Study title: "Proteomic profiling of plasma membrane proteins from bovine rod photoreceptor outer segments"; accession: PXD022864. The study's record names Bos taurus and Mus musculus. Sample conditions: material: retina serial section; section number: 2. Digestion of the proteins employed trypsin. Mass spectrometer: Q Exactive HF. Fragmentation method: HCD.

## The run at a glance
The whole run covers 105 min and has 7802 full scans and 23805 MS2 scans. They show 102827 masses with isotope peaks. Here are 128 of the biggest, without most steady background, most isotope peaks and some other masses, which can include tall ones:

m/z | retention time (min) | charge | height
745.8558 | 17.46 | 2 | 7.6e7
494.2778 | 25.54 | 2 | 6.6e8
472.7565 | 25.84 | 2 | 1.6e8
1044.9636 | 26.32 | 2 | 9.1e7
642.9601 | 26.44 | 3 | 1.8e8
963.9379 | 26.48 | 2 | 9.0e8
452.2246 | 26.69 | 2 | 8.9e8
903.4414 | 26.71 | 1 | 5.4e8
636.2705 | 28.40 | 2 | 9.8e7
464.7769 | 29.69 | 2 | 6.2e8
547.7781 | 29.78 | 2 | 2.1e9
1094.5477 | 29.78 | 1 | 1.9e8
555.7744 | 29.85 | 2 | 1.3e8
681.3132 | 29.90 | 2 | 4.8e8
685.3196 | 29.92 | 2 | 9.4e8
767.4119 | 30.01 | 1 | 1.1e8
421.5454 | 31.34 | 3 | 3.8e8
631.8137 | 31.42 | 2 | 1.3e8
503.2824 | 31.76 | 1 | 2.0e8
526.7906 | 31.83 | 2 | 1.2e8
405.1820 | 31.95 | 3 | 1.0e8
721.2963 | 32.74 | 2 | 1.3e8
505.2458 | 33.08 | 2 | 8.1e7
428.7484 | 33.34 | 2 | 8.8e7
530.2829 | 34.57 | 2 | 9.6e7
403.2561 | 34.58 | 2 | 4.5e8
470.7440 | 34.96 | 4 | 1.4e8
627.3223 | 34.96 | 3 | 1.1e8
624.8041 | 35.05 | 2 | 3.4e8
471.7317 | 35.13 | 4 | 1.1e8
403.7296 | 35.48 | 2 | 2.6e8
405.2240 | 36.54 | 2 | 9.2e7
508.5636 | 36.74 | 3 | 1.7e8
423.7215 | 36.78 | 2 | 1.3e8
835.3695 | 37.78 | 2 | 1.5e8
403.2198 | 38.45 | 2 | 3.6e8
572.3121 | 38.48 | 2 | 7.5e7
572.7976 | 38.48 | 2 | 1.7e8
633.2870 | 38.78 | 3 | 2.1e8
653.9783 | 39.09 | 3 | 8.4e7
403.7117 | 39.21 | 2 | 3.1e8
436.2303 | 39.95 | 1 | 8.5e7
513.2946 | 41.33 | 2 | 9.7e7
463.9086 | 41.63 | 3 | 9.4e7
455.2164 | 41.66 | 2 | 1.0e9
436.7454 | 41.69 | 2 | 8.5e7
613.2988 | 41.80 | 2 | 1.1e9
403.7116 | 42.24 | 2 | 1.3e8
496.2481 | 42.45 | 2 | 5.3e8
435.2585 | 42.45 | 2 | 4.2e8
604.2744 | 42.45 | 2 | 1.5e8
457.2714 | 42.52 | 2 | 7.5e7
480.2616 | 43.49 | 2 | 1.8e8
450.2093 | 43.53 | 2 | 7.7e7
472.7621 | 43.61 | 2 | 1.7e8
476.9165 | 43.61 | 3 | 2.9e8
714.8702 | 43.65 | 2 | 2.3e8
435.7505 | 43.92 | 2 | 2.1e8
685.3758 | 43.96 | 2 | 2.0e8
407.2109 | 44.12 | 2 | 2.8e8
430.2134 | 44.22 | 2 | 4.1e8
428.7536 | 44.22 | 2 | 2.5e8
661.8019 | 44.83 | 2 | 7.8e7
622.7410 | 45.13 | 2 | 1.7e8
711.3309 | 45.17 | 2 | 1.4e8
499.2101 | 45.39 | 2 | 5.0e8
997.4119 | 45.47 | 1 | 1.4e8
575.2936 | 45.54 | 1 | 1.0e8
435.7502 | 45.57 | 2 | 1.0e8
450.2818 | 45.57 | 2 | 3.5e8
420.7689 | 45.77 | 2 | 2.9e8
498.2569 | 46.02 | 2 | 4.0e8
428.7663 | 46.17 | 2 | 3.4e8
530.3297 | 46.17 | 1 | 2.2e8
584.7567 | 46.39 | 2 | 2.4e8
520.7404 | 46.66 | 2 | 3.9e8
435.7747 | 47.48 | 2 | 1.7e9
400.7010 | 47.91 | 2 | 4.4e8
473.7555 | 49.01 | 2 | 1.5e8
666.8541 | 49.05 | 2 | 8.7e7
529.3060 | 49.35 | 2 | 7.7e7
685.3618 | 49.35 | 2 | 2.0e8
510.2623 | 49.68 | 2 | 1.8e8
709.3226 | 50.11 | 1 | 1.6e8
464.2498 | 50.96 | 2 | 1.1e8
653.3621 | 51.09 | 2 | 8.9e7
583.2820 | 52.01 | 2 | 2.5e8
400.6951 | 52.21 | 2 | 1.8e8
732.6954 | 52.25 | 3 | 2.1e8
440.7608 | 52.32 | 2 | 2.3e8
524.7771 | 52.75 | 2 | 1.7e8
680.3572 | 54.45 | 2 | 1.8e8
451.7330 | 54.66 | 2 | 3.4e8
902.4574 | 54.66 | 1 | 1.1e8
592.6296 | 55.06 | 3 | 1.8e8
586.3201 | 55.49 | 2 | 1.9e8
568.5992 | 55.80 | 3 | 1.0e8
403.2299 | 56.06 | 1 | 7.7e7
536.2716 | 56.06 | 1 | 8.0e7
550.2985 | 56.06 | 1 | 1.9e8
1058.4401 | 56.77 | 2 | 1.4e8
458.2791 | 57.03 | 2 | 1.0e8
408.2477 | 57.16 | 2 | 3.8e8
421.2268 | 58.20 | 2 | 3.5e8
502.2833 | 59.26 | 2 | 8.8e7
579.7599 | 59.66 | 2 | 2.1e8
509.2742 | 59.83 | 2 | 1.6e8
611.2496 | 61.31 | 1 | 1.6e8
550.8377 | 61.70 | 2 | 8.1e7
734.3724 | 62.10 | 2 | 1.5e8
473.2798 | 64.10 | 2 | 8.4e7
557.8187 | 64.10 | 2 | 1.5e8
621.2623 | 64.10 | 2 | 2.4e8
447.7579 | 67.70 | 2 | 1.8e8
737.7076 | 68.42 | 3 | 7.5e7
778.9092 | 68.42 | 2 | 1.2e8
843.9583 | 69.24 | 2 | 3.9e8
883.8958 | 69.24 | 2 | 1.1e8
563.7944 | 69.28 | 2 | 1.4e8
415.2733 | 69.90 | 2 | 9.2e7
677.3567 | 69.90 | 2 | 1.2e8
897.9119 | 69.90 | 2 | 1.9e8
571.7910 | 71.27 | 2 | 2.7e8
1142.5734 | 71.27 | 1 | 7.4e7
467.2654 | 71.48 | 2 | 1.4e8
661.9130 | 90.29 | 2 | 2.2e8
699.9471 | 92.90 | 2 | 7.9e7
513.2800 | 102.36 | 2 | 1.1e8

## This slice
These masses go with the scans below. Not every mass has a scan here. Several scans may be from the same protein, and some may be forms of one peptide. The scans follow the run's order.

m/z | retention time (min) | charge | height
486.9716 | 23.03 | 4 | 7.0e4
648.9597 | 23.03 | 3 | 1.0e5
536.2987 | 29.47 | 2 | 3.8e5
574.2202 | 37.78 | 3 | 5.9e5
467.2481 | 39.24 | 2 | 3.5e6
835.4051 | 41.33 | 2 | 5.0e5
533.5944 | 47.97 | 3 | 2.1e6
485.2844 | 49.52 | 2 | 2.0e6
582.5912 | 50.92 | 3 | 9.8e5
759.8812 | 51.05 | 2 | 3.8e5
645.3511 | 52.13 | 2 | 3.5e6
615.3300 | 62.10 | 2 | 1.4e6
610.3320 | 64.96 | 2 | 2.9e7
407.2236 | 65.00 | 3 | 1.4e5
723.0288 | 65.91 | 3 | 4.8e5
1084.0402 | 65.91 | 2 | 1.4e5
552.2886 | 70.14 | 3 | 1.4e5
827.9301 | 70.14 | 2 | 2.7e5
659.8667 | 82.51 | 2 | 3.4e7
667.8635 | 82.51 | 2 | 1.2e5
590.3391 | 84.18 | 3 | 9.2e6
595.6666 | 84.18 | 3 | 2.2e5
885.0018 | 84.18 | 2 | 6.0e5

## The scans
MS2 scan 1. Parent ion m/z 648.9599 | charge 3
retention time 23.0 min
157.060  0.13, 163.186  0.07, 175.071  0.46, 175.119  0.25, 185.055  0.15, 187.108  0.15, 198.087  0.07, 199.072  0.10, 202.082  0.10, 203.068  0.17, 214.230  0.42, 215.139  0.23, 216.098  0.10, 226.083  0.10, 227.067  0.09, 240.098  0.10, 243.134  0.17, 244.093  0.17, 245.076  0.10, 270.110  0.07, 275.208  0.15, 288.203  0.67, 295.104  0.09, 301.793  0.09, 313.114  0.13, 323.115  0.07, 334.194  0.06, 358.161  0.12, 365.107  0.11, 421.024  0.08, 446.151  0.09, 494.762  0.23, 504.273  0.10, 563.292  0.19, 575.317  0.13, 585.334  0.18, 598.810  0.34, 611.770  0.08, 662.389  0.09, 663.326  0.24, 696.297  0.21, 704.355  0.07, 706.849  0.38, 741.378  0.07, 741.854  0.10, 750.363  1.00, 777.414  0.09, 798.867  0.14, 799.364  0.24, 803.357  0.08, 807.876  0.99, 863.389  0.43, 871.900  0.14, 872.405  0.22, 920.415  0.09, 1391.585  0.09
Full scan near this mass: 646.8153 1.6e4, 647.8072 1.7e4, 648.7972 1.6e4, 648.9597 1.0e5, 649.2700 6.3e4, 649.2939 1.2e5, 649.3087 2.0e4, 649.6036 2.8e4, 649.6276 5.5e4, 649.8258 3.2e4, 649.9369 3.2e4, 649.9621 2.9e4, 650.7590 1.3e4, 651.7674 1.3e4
Marked peaks: [(175.119, "y1 +R"), (288.203, "y2 +L"), (504.273, "y4 +SE"), (575.317, "y5 +A"), (704.355, "y6 +E"), (494.762, "y8^2 +RQ"), (563.292, "y9^2 +H"), (598.810, "y10^2 +A"), (663.326, "y11^2 +E"), (706.849, "y12^2 +S"), (750.363, "y13^2 +S"), (807.876, "y14^2 +D"), (871.900, "y15^2 +Q"), (203.068, "b2 +DS"), (446.151, "b4 +QD"), (741.854, "y13-NH3^2"), (798.867, "y14-H2O^2"), (799.364, "y14-NH3^2"), (863.389, "y15-NH3^2"), (185.055, "b2-H2O"), (313.114, "b3-H2O"), (175.071, "a2"), (198.087, "internal-SQ-H2O"), (215.139, "internal-EL-CO"), (216.098, "internal-SQ"), (243.134, "internal-EL"), (244.093, "internal-QD"), (872.405, "y15^2 13C")]
Suggested sequence: DSQDSSEAHRQEASELR
ID confidence: 0.99
Protein: Rootletin (Crocc, Q8CJ40)

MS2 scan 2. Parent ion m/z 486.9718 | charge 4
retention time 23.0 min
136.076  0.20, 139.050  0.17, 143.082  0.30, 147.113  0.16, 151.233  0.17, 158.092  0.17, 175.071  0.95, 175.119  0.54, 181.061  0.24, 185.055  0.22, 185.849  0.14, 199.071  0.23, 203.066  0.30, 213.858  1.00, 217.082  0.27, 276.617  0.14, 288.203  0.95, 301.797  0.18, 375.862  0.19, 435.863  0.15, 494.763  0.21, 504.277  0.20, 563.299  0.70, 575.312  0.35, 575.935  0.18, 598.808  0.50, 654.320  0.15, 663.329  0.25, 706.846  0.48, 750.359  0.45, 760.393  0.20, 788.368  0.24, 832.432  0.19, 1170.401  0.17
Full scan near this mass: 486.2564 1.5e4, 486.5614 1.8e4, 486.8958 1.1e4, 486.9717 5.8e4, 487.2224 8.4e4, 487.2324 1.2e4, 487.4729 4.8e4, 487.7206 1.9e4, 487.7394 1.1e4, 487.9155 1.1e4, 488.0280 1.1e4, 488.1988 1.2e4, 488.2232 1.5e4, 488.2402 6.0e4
The same neutral mass as scan 1, at another charge and at about the same time. The peaks in common include that scan's y4, y5, y8^2, y9^2, y10^2, y11^2, y12^2 and y13^2.
Marked peaks: [(175.119, "y1 +R"), (288.203, "y2 +L"), (504.277, "y4 +SE"), (575.312, "y5 +A"), (494.763, "y8^2 +RQE"), (563.299, "y9^2 +H"), (375.862, "y9^3"), (598.808, "y10^2 +A"), (663.329, "y11^2 +E"), (706.846, "y12^2 +S"), (750.359, "y13^2 +S"), (203.066, "b2 +DS"), (158.092, "y1-NH3"), (654.320, "y11-H2O^2"), (185.055, "b2-H2O"), (175.071, "a2"), (199.071, "internal-SE-H2O"), (217.082, "internal-SE")]
Suggested sequence: DSQDSSEAHRQEASELR
ID confidence: 0.99
Protein: Rootletin (Crocc, Q8CJ40)

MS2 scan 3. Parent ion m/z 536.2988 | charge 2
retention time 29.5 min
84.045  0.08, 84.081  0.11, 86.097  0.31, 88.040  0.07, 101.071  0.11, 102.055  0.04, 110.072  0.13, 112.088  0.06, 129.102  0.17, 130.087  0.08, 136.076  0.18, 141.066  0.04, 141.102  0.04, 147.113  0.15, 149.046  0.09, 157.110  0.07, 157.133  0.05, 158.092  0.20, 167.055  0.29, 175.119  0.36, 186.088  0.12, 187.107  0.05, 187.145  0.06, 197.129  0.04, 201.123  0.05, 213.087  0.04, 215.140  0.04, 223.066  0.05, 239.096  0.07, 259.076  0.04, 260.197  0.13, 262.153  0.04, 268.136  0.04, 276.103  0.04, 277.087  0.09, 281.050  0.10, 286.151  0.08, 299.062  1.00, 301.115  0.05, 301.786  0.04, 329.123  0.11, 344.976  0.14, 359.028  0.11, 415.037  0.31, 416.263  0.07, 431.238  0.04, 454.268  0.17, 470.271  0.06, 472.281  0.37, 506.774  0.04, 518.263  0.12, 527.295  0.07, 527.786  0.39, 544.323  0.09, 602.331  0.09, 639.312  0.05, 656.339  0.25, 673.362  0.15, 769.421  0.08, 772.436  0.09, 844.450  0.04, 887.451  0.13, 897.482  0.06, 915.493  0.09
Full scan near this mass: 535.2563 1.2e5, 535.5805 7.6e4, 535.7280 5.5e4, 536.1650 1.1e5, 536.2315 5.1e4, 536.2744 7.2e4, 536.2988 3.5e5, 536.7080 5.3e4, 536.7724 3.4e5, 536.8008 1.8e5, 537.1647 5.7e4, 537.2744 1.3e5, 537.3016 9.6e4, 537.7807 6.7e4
Marked peaks: [(175.119, "y1 +R"), (416.263, "y3 +LQ"), (602.331, "y5 +GE"), (844.450, "y7 +LE"), (915.493, "y8 +A"), (470.271, "b4"), (527.295, "b5 +G"), (656.339, "b6 +E"), (769.421, "b7 +L"), (897.482, "b8 +Q"), (157.110, "y1-H2O"), (158.092, "y1-NH3"), (286.151, "y2-NH3"), (639.312, "b6-NH3"), (527.786, "p-NH3^2"), (84.045, "immonium E-H2O"), (86.097, "immonium L/I"), (101.071, "immonium Q"), (102.055, "immonium E"), (112.088, "immonium R-NH3")]
Suggested sequence: RALEGELQR
ID confidence: 0.99
Protein: Rootletin (Crocc, Q8CJ40)

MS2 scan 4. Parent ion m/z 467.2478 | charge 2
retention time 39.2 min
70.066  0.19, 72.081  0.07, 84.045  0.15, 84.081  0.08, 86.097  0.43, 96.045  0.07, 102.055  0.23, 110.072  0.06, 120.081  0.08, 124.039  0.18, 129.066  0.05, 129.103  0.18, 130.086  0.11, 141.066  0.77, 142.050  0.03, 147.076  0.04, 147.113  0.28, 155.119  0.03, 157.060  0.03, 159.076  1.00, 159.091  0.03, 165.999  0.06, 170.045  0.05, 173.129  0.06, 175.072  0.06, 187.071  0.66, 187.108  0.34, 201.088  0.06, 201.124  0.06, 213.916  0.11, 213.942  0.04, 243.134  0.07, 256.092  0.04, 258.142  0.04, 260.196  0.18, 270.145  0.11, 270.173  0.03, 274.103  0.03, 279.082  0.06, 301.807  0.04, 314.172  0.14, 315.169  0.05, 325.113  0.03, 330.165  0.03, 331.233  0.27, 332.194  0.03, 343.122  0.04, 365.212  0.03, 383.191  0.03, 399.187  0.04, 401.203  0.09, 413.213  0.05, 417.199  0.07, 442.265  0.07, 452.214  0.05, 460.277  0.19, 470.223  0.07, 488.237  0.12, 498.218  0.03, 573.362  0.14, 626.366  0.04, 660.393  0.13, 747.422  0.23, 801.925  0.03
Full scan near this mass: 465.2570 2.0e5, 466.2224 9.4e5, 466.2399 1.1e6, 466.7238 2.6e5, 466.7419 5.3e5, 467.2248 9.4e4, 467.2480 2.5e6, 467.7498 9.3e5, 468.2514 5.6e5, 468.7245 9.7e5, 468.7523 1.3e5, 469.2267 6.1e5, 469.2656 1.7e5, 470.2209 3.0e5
Marked peaks: [(147.113, "y1 +K"), (260.196, "y2 +L"), (331.233, "y3 +A"), (460.277, "y4 +E"), (573.362, "y5 +L"), (660.393, "y6 +S"), (747.422, "y7 +S"), (187.071, "b2 +GE"), (274.103, "b3 +S"), (129.103, "y1-H2O"), (130.086, "y1-NH3"), (442.265, "y4-H2O"), (365.212, "y7-H2O^2"), (256.092, "b3-H2O"), (343.122, "b4-H2O"), (159.076, "a2"), (147.076, "internal-SS-CO"), (157.060, "internal-SS-H2O"), (173.129, "internal-SL-CO"), (175.072, "internal-SS"), (201.088, "internal-EA"), (201.124, "internal-SL"), (243.134, "internal-LE"), (314.172, "internal-LEA"), (330.165, "internal-SLE"), (401.203, "internal-SLEA"), (417.199, "internal-ESSL"), (84.045, "immonium E-H2O"), (84.081, "immonium K-NH3"), (86.097, "immonium L/I"), (102.055, "immonium E")]
Suggested sequence: GESSLEALK
ID confidence: 0.99
Protein: Rootletin (Crocc, Q8CJ40)

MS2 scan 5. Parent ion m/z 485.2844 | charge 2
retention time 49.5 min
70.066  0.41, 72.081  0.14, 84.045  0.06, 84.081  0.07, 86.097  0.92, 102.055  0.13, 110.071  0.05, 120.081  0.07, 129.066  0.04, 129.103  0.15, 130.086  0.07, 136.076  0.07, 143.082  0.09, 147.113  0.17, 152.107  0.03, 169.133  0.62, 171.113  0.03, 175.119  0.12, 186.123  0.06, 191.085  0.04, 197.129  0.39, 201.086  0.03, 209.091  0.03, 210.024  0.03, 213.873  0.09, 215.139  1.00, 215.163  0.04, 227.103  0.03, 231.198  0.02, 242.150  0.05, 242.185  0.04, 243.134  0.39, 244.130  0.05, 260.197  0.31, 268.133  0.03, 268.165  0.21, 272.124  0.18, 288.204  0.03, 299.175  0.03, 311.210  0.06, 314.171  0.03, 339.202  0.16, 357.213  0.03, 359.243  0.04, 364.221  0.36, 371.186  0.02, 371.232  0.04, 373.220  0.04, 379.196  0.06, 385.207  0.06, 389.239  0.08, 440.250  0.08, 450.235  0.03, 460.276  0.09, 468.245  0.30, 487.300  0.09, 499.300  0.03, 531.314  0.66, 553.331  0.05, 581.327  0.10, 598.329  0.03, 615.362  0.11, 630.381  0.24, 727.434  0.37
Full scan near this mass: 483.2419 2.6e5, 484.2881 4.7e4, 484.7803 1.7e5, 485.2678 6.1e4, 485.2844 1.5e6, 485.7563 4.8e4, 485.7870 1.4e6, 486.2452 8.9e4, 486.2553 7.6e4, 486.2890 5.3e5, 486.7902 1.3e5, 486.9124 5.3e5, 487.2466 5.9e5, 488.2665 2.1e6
Marked peaks: [(147.113, "y1 +K"), (260.197, "y2 +L"), (389.239, "y3 +E"), (460.276, "y4 +A"), (531.314, "y5 +A"), (630.381, "y6 +V"), (727.434, "y7 +P"), (364.221, "y7^2"), (243.134, "b2 +LE"), (581.327, "b6"), (129.103, "y1-H2O"), (130.086, "y1-NH3"), (242.185, "y2-H2O"), (371.232, "y3-H2O"), (215.139, "a2"), (553.331, "a6"), (143.082, "internal-AA"), (169.133, "internal-PV-CO"), (171.113, "internal-VA"), (197.129, "internal-PV"), (201.086, "internal-AE"), (209.091, "internal-EP-H2O"), (227.103, "internal-EP"), (242.150, "internal-VAA"), (268.165, "internal-PVA"), (272.124, "internal-AAE"), (314.171, "internal-AEL"), (339.202, "internal-PVAA"), (385.207, "internal-AAEL"), (468.245, "internal-PVAAE"), (70.066, "immonium P"), (72.081, "immonium V"), (84.045, "immonium E-H2O"), (84.081, "immonium K-NH3"), (86.097, "immonium L/I"), (102.055, "immonium E")]
Suggested sequence: LEPVAAELK
ID confidence: 0.99
Protein: Phosphoglycerate kinase 1 (Pgk1, P09411)

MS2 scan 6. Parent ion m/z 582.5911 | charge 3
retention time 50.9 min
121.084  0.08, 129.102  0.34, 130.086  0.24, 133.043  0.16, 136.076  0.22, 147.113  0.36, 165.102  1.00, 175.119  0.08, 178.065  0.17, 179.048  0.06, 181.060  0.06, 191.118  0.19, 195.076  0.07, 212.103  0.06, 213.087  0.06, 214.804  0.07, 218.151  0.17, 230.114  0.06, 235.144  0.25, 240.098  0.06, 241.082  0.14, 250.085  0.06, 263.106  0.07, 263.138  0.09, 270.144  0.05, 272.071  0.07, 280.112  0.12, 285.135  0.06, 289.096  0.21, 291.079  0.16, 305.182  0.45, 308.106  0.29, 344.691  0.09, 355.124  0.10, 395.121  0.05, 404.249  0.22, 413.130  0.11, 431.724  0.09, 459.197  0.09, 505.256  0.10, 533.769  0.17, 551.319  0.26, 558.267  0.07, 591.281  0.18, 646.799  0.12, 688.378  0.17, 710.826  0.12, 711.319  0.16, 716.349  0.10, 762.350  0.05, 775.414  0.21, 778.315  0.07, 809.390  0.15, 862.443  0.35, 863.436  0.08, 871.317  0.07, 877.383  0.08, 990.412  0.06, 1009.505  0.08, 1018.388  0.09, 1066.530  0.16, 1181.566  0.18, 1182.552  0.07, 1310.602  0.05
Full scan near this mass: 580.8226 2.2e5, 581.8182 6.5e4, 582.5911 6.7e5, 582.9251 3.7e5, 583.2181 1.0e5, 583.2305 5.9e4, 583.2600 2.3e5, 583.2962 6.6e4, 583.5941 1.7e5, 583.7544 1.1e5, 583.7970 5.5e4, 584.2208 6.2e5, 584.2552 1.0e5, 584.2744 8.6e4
Marked peaks: [(147.113, "y1 +K"), (218.151, "y2 +A"), (305.182, "y3 +S"), (404.249, "y4 +V"), (551.319, "y5 +F"), (688.378, "y6 +H"), (344.691, "y6^2"), (775.414, "y7 +S"), (862.443, "y8 +S"), (431.724, "y8^2"), (1009.505, "y9 +F"), (505.256, "y9^2"), (1066.530, "y10 +G"), (533.769, "y10^2"), (1181.566, "y11 +N[Deamidated]"), (591.281, "y11^2"), (1310.602, "y12 +E"), (308.106, "b2 +FC[Carbamidomethyl]"), (129.102, "y1-H2O"), (130.086, "y1-NH3"), (646.799, "y12-H2O^2"), (710.826, "y13-H2O^2"), (711.319, "y13-NH3^2"), (280.112, "a2"), (285.135, "internal-HF"), (289.096, "internal-C[Carbamidomethyl]Q"), (459.197, "internal-FSSH"), (133.043, "immonium C(cam)")]
Suggested sequence: FC[Carbamidomethyl]QEN[Deamidated]GFSSHFVSAK
ID confidence: 0.99
Protein: Ras-related protein Rab-28 (Rab28, Q99KL7)

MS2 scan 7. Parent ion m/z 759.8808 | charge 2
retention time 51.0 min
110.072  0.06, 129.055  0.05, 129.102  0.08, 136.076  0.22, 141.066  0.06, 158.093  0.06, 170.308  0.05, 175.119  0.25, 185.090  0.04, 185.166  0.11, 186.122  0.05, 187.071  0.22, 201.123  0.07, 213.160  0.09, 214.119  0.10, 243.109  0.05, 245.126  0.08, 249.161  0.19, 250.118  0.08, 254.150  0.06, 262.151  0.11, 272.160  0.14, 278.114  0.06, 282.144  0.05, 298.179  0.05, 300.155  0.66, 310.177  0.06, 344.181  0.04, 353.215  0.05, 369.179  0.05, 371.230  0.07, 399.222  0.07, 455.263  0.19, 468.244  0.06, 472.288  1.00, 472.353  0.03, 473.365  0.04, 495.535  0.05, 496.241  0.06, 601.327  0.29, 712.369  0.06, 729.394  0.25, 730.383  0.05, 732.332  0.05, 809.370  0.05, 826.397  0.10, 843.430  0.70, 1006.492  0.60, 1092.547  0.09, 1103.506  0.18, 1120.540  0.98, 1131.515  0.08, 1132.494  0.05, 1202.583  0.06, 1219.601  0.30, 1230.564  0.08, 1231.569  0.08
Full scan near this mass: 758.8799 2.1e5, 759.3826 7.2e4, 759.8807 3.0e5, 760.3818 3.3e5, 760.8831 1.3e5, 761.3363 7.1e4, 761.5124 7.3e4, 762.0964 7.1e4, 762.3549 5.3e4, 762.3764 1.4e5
Marked peaks: [(175.119, "y1 +R"), (262.151, "y2 +S"), (472.288, "y4 +PL"), (601.327, "y5 +E"), (729.394, "y6 +Q"), (843.430, "y7 +N"), (1006.492, "y8 +Y"), (1120.540, "y9 +N"), (1219.601, "y10 +V"), (187.071, "b2 +AD"), (300.155, "b3 +I"), (399.222, "b4 +V"), (158.093, "y1-NH3"), (245.126, "y2-NH3"), (455.263, "y4-NH3"), (712.369, "y6-NH3"), (826.397, "y7-NH3"), (1103.506, "y9-NH3"), (1202.583, "y10-NH3"), (282.144, "b3-H2O"), (496.241, "b5-NH3"), (272.160, "a3"), (371.230, "a4"), (185.166, "internal-IV-CO"), (186.122, "internal-VN-CO"), (201.123, "internal-LS"), (213.160, "internal-IV"), (214.119, "internal-VN"), (243.109, "internal-NQ"), (250.118, "internal-NY-CO"), (278.114, "internal-NY"), (468.244, "internal-QEPL"), (136.076, "immonium Y")]
Suggested sequence: ADIVNYNQEPLSR
ID confidence: 0.99
Protein: Ras-related protein Rab-28 (Rab28, Q99KL7)

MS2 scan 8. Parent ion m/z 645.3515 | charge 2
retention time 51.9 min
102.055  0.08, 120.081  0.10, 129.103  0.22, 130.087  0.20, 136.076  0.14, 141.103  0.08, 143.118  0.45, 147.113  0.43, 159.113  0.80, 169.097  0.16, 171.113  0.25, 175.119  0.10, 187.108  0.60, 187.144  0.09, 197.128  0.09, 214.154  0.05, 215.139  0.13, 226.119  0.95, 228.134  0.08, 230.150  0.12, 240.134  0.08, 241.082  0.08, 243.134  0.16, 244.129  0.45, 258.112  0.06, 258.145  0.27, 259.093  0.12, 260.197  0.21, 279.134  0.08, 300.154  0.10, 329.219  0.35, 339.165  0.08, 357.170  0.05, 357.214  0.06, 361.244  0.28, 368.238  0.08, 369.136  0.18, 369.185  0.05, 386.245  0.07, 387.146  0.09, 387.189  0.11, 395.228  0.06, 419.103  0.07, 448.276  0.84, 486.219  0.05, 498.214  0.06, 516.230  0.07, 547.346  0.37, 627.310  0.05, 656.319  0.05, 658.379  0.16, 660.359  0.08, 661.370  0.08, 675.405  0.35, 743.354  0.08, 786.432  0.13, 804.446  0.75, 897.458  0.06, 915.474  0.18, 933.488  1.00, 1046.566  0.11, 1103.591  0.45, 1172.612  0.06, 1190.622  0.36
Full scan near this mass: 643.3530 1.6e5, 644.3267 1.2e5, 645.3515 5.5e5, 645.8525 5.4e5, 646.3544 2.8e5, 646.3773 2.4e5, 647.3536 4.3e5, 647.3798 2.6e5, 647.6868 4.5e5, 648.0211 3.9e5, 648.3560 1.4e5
Marked peaks: [(147.113, "y1 +K"), (260.197, "y2 +L"), (361.244, "y3 +T"), (448.276, "y4 +S"), (547.346, "y5 +V"), (675.405, "y6 +Q"), (804.446, "y7 +E"), (933.488, "y8 +E"), (1046.566, "y9 +L"), (1103.591, "y10 +G"), (1190.622, "y11 +S"), (187.108, "b2 +VS"), (244.129, "b3 +G"), (357.214, "b4 +L"), (743.354, "b7 +EEQ"), (129.103, "y1-H2O"), (130.087, "y1-NH3"), (658.379, "y6-NH3"), (786.432, "y7-H2O"), (915.474, "y8-H2O"), (1172.612, "y11-H2O"), (169.097, "b2-H2O"), (226.119, "b3-H2O"), (159.113, "a2"), (329.219, "a4"), (143.118, "internal-GL-CO"), (171.113, "internal-GL"), (187.144, "internal-TL-CO"), (197.128, "internal-TL-H2O"), (215.139, "internal-TL"), (228.134, "internal-QV"), (240.134, "internal-SGL-H2O"), (241.082, "internal-EE-H2O"), (243.134, "internal-LE"), (258.145, "internal-SGL"), (259.093, "internal-EE"), (300.154, "internal-GLE"), (387.189, "internal-SGLE"), (486.219, "internal-EEQV"), (102.055, "immonium E")]
Suggested sequence: VSGLEEQVSTLK
ID confidence: 0.99
Protein: Rootletin (Crocc, Q8CJ40)

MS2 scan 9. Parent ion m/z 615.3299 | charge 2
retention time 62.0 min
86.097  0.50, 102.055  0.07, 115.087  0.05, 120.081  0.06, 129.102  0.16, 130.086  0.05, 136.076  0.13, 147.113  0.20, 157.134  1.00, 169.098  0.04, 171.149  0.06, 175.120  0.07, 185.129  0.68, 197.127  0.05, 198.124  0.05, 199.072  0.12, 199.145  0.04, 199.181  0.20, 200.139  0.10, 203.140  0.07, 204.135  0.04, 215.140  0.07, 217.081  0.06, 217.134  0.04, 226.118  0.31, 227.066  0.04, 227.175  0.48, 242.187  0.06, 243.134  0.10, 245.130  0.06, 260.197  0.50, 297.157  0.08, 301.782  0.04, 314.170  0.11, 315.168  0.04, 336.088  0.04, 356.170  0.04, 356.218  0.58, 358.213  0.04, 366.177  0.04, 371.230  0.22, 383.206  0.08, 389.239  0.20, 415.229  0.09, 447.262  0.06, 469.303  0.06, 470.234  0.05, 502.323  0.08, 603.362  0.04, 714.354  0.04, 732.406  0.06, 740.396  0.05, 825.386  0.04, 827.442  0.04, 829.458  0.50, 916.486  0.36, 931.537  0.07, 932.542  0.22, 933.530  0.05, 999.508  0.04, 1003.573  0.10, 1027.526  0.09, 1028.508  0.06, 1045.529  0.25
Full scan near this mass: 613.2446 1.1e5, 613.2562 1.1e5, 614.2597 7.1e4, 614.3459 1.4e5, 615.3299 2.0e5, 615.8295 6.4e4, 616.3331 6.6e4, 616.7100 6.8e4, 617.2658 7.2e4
Marked peaks: [(203.140, "y2 +LA"), (447.262, "y4 +PF"), (603.362, "y5 +R"), (732.406, "y6 +E"), (829.458, "y7 +P"), (415.229, "y7^2"), (916.486, "y8 +S"), (1045.529, "y9 +E"), (185.129, "b2 +AL"), (314.170, "b3 +E"), (1027.526, "b9"), (1028.508, "y9-NH3"), (383.206, "b7-H2O^2"), (157.134, "a2"), (199.072, "internal-ES-H2O"), (215.140, "internal-LE-CO"), (217.081, "internal-ES"), (217.134, "internal-PF-CO"), (243.134, "internal-LE"), (245.130, "internal-PF"), (358.213, "internal-PFL"), (470.234, "internal-SPER"), (86.097, "immonium L/I"), (102.055, "immonium E"), (120.081, "immonium F")]
Suggested sequence: ALESPERPFLA
ID confidence: 0.99
Protein: Phosphoglycerate kinase 1 (Pgk1, P09411)

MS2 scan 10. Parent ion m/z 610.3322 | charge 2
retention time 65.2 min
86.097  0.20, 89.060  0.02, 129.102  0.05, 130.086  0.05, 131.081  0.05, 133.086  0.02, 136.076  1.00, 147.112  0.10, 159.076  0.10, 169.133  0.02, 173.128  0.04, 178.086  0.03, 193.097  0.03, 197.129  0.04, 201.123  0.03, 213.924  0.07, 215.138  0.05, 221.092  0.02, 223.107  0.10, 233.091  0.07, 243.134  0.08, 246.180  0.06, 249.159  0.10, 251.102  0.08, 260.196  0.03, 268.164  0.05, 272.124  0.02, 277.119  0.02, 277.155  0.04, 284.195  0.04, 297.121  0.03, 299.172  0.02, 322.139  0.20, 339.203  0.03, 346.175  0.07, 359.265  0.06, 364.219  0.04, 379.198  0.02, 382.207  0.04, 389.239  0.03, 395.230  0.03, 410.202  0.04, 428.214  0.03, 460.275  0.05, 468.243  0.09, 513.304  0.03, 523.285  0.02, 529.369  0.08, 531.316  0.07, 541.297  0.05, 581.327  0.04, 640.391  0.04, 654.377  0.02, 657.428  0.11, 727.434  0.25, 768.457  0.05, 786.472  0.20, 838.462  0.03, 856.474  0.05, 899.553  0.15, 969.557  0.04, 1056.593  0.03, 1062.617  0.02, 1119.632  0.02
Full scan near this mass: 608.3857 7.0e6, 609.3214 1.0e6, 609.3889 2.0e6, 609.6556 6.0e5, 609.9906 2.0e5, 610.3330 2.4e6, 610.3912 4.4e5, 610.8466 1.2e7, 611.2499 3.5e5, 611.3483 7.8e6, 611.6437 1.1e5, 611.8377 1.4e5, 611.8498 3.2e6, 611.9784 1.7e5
Relative to scan 5, this peptide measures about 250.10 Da heavier. Recurring here: scan 5's y1, y2, y3, y4, y5, y7 and y7^2.
Marked peaks: [(147.112, "y1 +K"), (260.196, "y2 +L"), (389.239, "y3 +E"), (460.275, "y4 +A"), (531.316, "y5 +A"), (727.434, "y7 +PV"), (364.219, "y7^2"), (856.474, "y8 +E"), (969.557, "y9 +L"), (1056.593, "y10 +S"), (251.102, "b2 +YS"), (129.102, "y1-H2O"), (130.086, "y1-NH3"), (513.304, "y5-H2O"), (838.462, "y8-H2O"), (233.091, "b2-H2O"), (346.175, "b3-H2O"), (223.107, "a2"), (169.133, "internal-PV-CO"), (173.128, "internal-SL-CO"), (197.129, "internal-PV"), (201.123, "internal-SL"), (215.138, "internal-LE-CO"), (243.134, "internal-LE"), (268.164, "internal-PVA"), (272.124, "internal-AAE"), (339.203, "internal-PVAA"), (468.243, "internal-PVAAE"), (581.327, "internal-PVAAEL"), (86.097, "immonium L/I"), (136.076, "immonium Y")]
Suggested sequence: YSLEPVAAELK
ID confidence: 0.99
Protein: Phosphoglycerate kinase 1 (Pgk1, P09411)
Probably mixed in: TGYLEQGLLVK [z=2] - b2 159.076, y2 246.180, b3 322.139, y3 359.265, y5 529.369, y6 657.428, y7 786.472, y8 899.553, y9 1062.617, y10 1119.632

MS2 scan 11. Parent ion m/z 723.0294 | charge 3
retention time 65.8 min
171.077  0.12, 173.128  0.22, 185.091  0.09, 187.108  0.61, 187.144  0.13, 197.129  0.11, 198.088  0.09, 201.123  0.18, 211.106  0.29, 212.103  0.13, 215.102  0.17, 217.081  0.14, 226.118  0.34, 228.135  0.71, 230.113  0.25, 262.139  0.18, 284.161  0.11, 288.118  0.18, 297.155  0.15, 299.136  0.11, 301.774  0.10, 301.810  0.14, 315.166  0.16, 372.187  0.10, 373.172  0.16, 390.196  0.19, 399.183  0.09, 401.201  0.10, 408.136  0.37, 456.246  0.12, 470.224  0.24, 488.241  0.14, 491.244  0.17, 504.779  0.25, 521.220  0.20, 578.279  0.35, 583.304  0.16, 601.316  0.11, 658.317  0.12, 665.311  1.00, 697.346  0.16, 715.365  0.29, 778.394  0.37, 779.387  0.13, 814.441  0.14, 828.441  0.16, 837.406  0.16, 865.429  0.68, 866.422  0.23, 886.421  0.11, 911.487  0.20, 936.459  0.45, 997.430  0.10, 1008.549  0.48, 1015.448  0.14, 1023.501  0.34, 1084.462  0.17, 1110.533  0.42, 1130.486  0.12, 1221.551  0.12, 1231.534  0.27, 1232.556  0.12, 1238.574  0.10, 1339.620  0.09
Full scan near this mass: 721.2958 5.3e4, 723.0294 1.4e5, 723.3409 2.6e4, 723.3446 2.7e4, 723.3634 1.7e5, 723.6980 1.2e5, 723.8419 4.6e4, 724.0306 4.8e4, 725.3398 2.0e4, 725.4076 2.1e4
Marked peaks: [(262.139, "y2 +DK"), (390.196, "y3 +Q"), (491.244, "y4 +T"), (578.279, "y5 +S"), (665.311, "y6 +S"), (778.394, "y7 +L"), (865.429, "y8 +S"), (936.459, "y9 +A"), (1023.501, "y10 +S"), (1110.533, "y11 +S"), (1238.574, "y12 +Q"), (1339.620, "y13 +T"), (228.135, "b2 +VQ"), (315.166, "b3 +S"), (715.365, "b7"), (828.441, "b8 +L"), (372.187, "y3-H2O"), (373.172, "y3-NH3"), (1221.551, "y12-NH3"), (211.106, "b2-NH3"), (297.155, "b3-H2O"), (697.346, "b7-H2O"), (911.487, "b9-H2O"), (173.128, "internal-SL-CO"), (201.123, "internal-SL"), (212.103, "internal-TQ-H2O"), (217.081, "internal-TD"), (230.113, "internal-TQ"), (288.118, "internal-TDA"), (401.201, "internal-LTDA")]
Suggested sequence: VQSLTDALTQSSASLSSTQDK
ID confidence: 0.99
Protein: Rootletin (Crocc, Q8CJ40)

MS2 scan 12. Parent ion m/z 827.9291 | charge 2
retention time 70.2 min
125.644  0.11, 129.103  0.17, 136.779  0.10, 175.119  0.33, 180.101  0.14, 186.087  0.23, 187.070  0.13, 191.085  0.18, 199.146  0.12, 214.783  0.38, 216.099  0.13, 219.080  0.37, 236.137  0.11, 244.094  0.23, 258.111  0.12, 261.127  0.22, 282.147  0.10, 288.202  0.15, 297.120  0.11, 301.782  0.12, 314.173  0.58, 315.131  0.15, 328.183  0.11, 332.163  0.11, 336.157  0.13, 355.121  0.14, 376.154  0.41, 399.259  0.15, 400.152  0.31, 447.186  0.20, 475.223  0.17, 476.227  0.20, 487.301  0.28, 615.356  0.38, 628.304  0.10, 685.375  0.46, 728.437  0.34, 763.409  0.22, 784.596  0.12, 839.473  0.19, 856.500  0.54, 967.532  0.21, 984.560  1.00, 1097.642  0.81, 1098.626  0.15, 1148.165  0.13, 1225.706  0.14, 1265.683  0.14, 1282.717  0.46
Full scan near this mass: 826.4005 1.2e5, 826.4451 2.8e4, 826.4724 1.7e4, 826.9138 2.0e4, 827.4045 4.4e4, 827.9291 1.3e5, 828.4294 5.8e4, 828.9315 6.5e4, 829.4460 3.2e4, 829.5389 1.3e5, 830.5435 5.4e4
Marked peaks: [(175.119, "y1 +R"), (288.202, "y2 +L"), (487.301, "y4 +QA"), (615.356, "y5 +Q"), (728.437, "y6 +L"), (856.500, "y7 +Q"), (984.560, "y8 +Q"), (1097.642, "y9 +L"), (1225.706, "y10 +Q"), (1282.717, "y11 +G"), (244.094, "b3 +GDA"), (839.473, "y7-NH3"), (967.532, "y8-NH3"), (1265.683, "y11-NH3"), (355.121, "b4-H2O"), (216.099, "a3"), (186.087, "internal-GQ"), (187.070, "internal-DA"), (258.111, "internal-AEG"), (297.120, "internal-EGQ-H2O"), (315.131, "internal-EGQ")]
Suggested sequence: GDAEGQLQQLQQALR
ID confidence: 0.99
Protein: Rootletin (Crocc, Q8CJ40)

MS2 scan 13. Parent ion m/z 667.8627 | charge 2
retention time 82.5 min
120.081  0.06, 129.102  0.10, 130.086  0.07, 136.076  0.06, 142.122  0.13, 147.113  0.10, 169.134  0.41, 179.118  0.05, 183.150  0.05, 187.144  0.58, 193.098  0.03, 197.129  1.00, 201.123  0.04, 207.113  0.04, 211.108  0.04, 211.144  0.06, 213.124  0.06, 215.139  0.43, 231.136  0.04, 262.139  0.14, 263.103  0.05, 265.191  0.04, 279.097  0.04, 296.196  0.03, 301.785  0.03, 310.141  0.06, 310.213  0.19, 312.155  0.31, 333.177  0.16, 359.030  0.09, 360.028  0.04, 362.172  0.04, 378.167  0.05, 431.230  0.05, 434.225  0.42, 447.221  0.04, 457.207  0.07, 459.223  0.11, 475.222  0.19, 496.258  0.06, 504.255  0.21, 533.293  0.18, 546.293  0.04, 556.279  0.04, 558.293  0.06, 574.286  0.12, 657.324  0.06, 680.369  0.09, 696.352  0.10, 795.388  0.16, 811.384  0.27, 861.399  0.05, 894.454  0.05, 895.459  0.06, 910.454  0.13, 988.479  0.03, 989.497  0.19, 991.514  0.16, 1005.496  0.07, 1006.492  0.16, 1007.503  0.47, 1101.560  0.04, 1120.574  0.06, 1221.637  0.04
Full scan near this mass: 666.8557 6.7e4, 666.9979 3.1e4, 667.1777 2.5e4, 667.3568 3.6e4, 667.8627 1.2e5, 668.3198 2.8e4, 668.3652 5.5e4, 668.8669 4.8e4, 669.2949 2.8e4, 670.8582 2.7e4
Marked peaks: [(147.113, "y1 +K"), (262.139, "y2 +D"), (333.177, "y3 +A"), (434.225, "y4 +T"), (533.293, "y5 +V"), (795.388, "y7 +DF"), (894.454, "y8 +V"), (1007.503, "y9 +P[Oxidation]"), (504.255, "y9^2"), (1221.637, "y11 +TL"), (215.139, "b2 +IT"), (129.102, "y1-H2O"), (130.086, "y1-NH3"), (989.497, "y9-H2O"), (197.129, "b2-H2O"), (310.213, "b3-H2O"), (187.144, "a2"), (201.123, "internal-VT"), (213.124, "internal-P[Oxidation]V"), (263.103, "internal-DF"), (362.172, "internal-VDF"), (475.222, "internal-P[Oxidation]VDF"), (574.286, "internal-P[Oxidation]VDFV"), (120.081, "immonium F"), (895.459, "y8 13C")]
Suggested sequence: ITLP[Oxidation]VDFVTADK
ID confidence: 0.70
Not ruled out: another sequence or form (0.30)
Protein: Phosphoglycerate kinase 1 (Pgk1, P09411), if the peptide is right

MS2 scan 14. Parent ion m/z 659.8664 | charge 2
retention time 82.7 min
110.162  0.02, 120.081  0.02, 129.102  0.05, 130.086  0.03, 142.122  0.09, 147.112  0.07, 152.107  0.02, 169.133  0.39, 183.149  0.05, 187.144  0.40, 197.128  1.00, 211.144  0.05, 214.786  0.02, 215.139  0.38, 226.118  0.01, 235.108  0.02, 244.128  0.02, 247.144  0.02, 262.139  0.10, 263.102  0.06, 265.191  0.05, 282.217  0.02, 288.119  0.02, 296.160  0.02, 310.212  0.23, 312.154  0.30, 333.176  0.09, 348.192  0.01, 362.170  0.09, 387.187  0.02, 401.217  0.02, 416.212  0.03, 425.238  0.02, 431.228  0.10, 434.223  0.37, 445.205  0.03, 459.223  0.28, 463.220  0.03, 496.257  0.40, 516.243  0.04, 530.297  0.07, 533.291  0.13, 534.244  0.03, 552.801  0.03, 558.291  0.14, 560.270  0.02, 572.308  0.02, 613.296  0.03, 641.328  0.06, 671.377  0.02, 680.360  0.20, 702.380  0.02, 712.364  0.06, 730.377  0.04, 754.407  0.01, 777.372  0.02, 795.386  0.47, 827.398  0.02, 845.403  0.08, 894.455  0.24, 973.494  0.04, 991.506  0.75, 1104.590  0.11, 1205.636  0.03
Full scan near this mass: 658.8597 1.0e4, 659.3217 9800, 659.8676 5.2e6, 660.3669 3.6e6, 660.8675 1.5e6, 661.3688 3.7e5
Marked peaks: [(147.112, "y1 +K"), (262.139, "y2 +D"), (333.176, "y3 +A"), (434.223, "y4 +T"), (533.291, "y5 +V"), (680.360, "y6 +F"), (795.386, "y7 +D"), (894.455, "y8 +V"), (991.506, "y9 +P"), (496.257, "y9^2"), (1104.590, "y10 +L"), (552.801, "y10^2"), (1205.636, "y11 +T"), (215.139, "b2 +IT"), (129.102, "y1-H2O"), (130.086, "y1-NH3"), (244.128, "y2-H2O"), (416.212, "y4-H2O"), (777.372, "y7-H2O"), (973.494, "y9-H2O"), (197.128, "b2-H2O"), (310.212, "b3-H2O"), (187.144, "a2"), (183.149, "internal-LP-CO"), (211.144, "internal-LP"), (235.108, "internal-DF-CO"), (247.144, "internal-FV"), (263.102, "internal-DF"), (288.119, "internal-TAD"), (312.154, "internal-PVD"), (348.192, "internal-FVT"), (362.170, "internal-VDF"), (387.187, "internal-VTAD"), (425.238, "internal-LPVD"), (459.223, "internal-PVDF"), (463.220, "internal-DFVT"), (558.291, "internal-PVDFV"), (120.081, "immonium F")]
Suggested sequence: ITLPVDFVTADK
ID confidence: 0.99
Protein: Phosphoglycerate kinase 1 (Pgk1, P09411)

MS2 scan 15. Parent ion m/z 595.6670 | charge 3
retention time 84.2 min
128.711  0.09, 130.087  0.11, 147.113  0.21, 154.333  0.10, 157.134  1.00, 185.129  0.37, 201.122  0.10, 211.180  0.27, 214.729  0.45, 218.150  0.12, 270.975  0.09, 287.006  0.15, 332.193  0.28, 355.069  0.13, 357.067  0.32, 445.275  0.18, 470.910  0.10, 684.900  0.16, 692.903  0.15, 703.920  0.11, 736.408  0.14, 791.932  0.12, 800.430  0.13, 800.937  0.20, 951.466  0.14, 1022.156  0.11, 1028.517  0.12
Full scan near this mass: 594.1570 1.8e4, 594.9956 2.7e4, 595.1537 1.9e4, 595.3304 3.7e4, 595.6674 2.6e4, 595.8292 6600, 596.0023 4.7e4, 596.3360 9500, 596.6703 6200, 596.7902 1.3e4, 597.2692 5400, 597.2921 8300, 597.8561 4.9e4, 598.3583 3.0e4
Marked peaks: [(147.113, "y1 +K"), (218.150, "y2 +A"), (332.193, "y4 +GG"), (445.275, "y5 +L"), (692.903, "y13^2"), (736.408, "y14^2 +S"), (800.937, "y15^2 +E"), (185.129, "b2 +AL"), (130.087, "y1-NH3"), (201.122, "y2-NH3"), (791.932, "y15-H2O^2"), (157.134, "a2")]
Suggested sequence: ALESP[Oxidation]ERPFLAILGGAK
ID confidence: 0.20
Not ruled out: ALESPERP[Oxidation]FLAILGGAK (0.20); another sequence or form (0.60)
The fragments leave the site open.
Protein: Phosphoglycerate kinase 1 (Pgk1, P09411), if the peptide is right

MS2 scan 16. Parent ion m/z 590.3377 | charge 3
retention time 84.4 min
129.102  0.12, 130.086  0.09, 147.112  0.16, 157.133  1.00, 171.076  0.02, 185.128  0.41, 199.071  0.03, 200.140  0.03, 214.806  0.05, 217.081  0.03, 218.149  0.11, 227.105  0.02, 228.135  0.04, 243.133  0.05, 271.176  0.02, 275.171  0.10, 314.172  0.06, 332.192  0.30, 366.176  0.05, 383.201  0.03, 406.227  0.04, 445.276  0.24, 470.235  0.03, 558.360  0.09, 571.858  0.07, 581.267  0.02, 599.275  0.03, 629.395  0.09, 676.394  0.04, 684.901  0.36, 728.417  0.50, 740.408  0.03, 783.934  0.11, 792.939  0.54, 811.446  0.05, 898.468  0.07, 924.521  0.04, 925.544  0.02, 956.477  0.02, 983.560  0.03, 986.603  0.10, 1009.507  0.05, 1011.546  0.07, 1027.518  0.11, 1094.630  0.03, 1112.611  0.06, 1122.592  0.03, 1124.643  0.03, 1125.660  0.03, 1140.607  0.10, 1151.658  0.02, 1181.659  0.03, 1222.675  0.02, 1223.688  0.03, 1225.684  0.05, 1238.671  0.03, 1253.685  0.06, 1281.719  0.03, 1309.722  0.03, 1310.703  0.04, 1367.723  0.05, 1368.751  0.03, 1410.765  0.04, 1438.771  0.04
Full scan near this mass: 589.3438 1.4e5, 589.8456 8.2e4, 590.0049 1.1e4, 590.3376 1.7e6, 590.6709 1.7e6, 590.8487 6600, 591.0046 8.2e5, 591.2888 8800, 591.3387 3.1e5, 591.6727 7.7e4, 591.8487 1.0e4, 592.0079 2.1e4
Against scan 9, this peptide measures about 539.35 Da heavier. Shared peaks include scan 9's b2, b3 and b9. Shifted by that mass, divided by the ion's charge: scan 9's y4 to 986.603 (y10 here), y7^2 to 684.901 (y13^2 here).
Marked peaks: [(147.112, "y1 +K"), (218.149, "y2 +A"), (275.171, "y3 +G"), (332.192, "y4 +G"), (445.276, "y5 +L"), (558.360, "y6 +I"), (629.395, "y7 +A"), (986.603, "y10 +PFL"), (571.858, "y11^2 +R"), (684.901, "y13^2 +PE"), (728.417, "y14^2 +S"), (792.939, "y15^2 +E"), (185.128, "b2 +AL"), (314.172, "b3 +E"), (1027.518, "b9"), (1140.607, "b10 +L"), (129.102, "y1-H2O"), (130.086, "y1-NH3"), (200.140, "y2-H2O"), (676.394, "y13-NH3^2"), (783.934, "y15-H2O^2"), (383.201, "b7-H2O^2"), (1009.507, "b9-H2O"), (1122.592, "b10-H2O"), (157.133, "a2"), (1112.611, "a10"), (199.071, "internal-ES-H2O"), (217.081, "internal-ES"), (228.135, "internal-LGG"), (243.133, "internal-LE"), (470.235, "internal-SPER"), (740.408, "internal-PERPFL")]
Suggested sequence: ALESPERPFLAILGGAK
ID confidence: 0.99
Protein: Phosphoglycerate kinase 1 (Pgk1, P09411)

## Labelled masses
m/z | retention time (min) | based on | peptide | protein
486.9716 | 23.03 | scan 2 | DSQDSSEAHRQEASELR | Crocc
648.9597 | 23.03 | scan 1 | DSQDSSEAHRQEASELR | Crocc
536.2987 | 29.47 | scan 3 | RALEGELQR | Crocc
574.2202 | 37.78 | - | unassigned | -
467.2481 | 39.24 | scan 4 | GESSLEALK | Crocc
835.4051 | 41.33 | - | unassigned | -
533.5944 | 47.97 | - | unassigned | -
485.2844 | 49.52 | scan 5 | LEPVAAELK | Pgk1
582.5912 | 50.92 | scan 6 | FC[Carbamidomethyl]QEN[Deamidated]GFSSHFVSAK | Rab28
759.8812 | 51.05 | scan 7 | ADIVNYNQEPLSR | Rab28
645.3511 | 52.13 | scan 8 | VSGLEEQVSTLK | Crocc
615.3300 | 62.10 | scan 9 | ALESPERPFLA | Pgk1
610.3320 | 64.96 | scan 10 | YSLEPVAAELK | Pgk1
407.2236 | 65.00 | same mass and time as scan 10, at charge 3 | YSLEPVAAELK | Pgk1
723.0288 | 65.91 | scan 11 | VQSLTDALTQSSASLSSTQDK | Crocc
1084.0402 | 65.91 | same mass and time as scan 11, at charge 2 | VQSLTDALTQSSASLSSTQDK | Crocc
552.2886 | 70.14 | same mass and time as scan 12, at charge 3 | GDAEGQLQQLQQALR | Crocc
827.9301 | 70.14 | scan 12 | GDAEGQLQQLQQALR | Crocc
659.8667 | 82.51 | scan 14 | ITLPVDFVTADK | Pgk1
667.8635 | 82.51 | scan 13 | ITLP[Oxidation]VDFVTADK (uncertain) | Pgk1, if the peptide is right
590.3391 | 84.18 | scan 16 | ALESPERPFLAILGGAK | Pgk1
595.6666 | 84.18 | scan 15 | ALESP[Oxidation]ERPFLAILGGAK (only a guess) | Pgk1, if the peptide is right
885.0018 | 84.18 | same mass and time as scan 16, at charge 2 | ALESPERPFLAILGGAK | Pgk1

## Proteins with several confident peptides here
- Scans 1, 2, 3, 4, 8, 11 and 12: 6 peptides of Rootletin (Crocc, Q8CJ40). These scans cover residues 1187-1203, 1335-1343, 1652-1660, 1721-1741, 1799-1813 and 1975-1986 of its 2009 residues.
- Scans 5, 9, 10, 14 and 16: 5 peptides of Phosphoglycerate kinase 1 (Pgk1, P09411). These scans cover residues 76-86, 200-216 and 280-291 of its 417 residues. Scans 13 and 15 may belong here too.
- Scans 6 and 7: 2 peptides of Ras-related protein Rab-28 (Rab28, Q99KL7). These scans cover residues 147-161 and 196-208 of its 221 residues.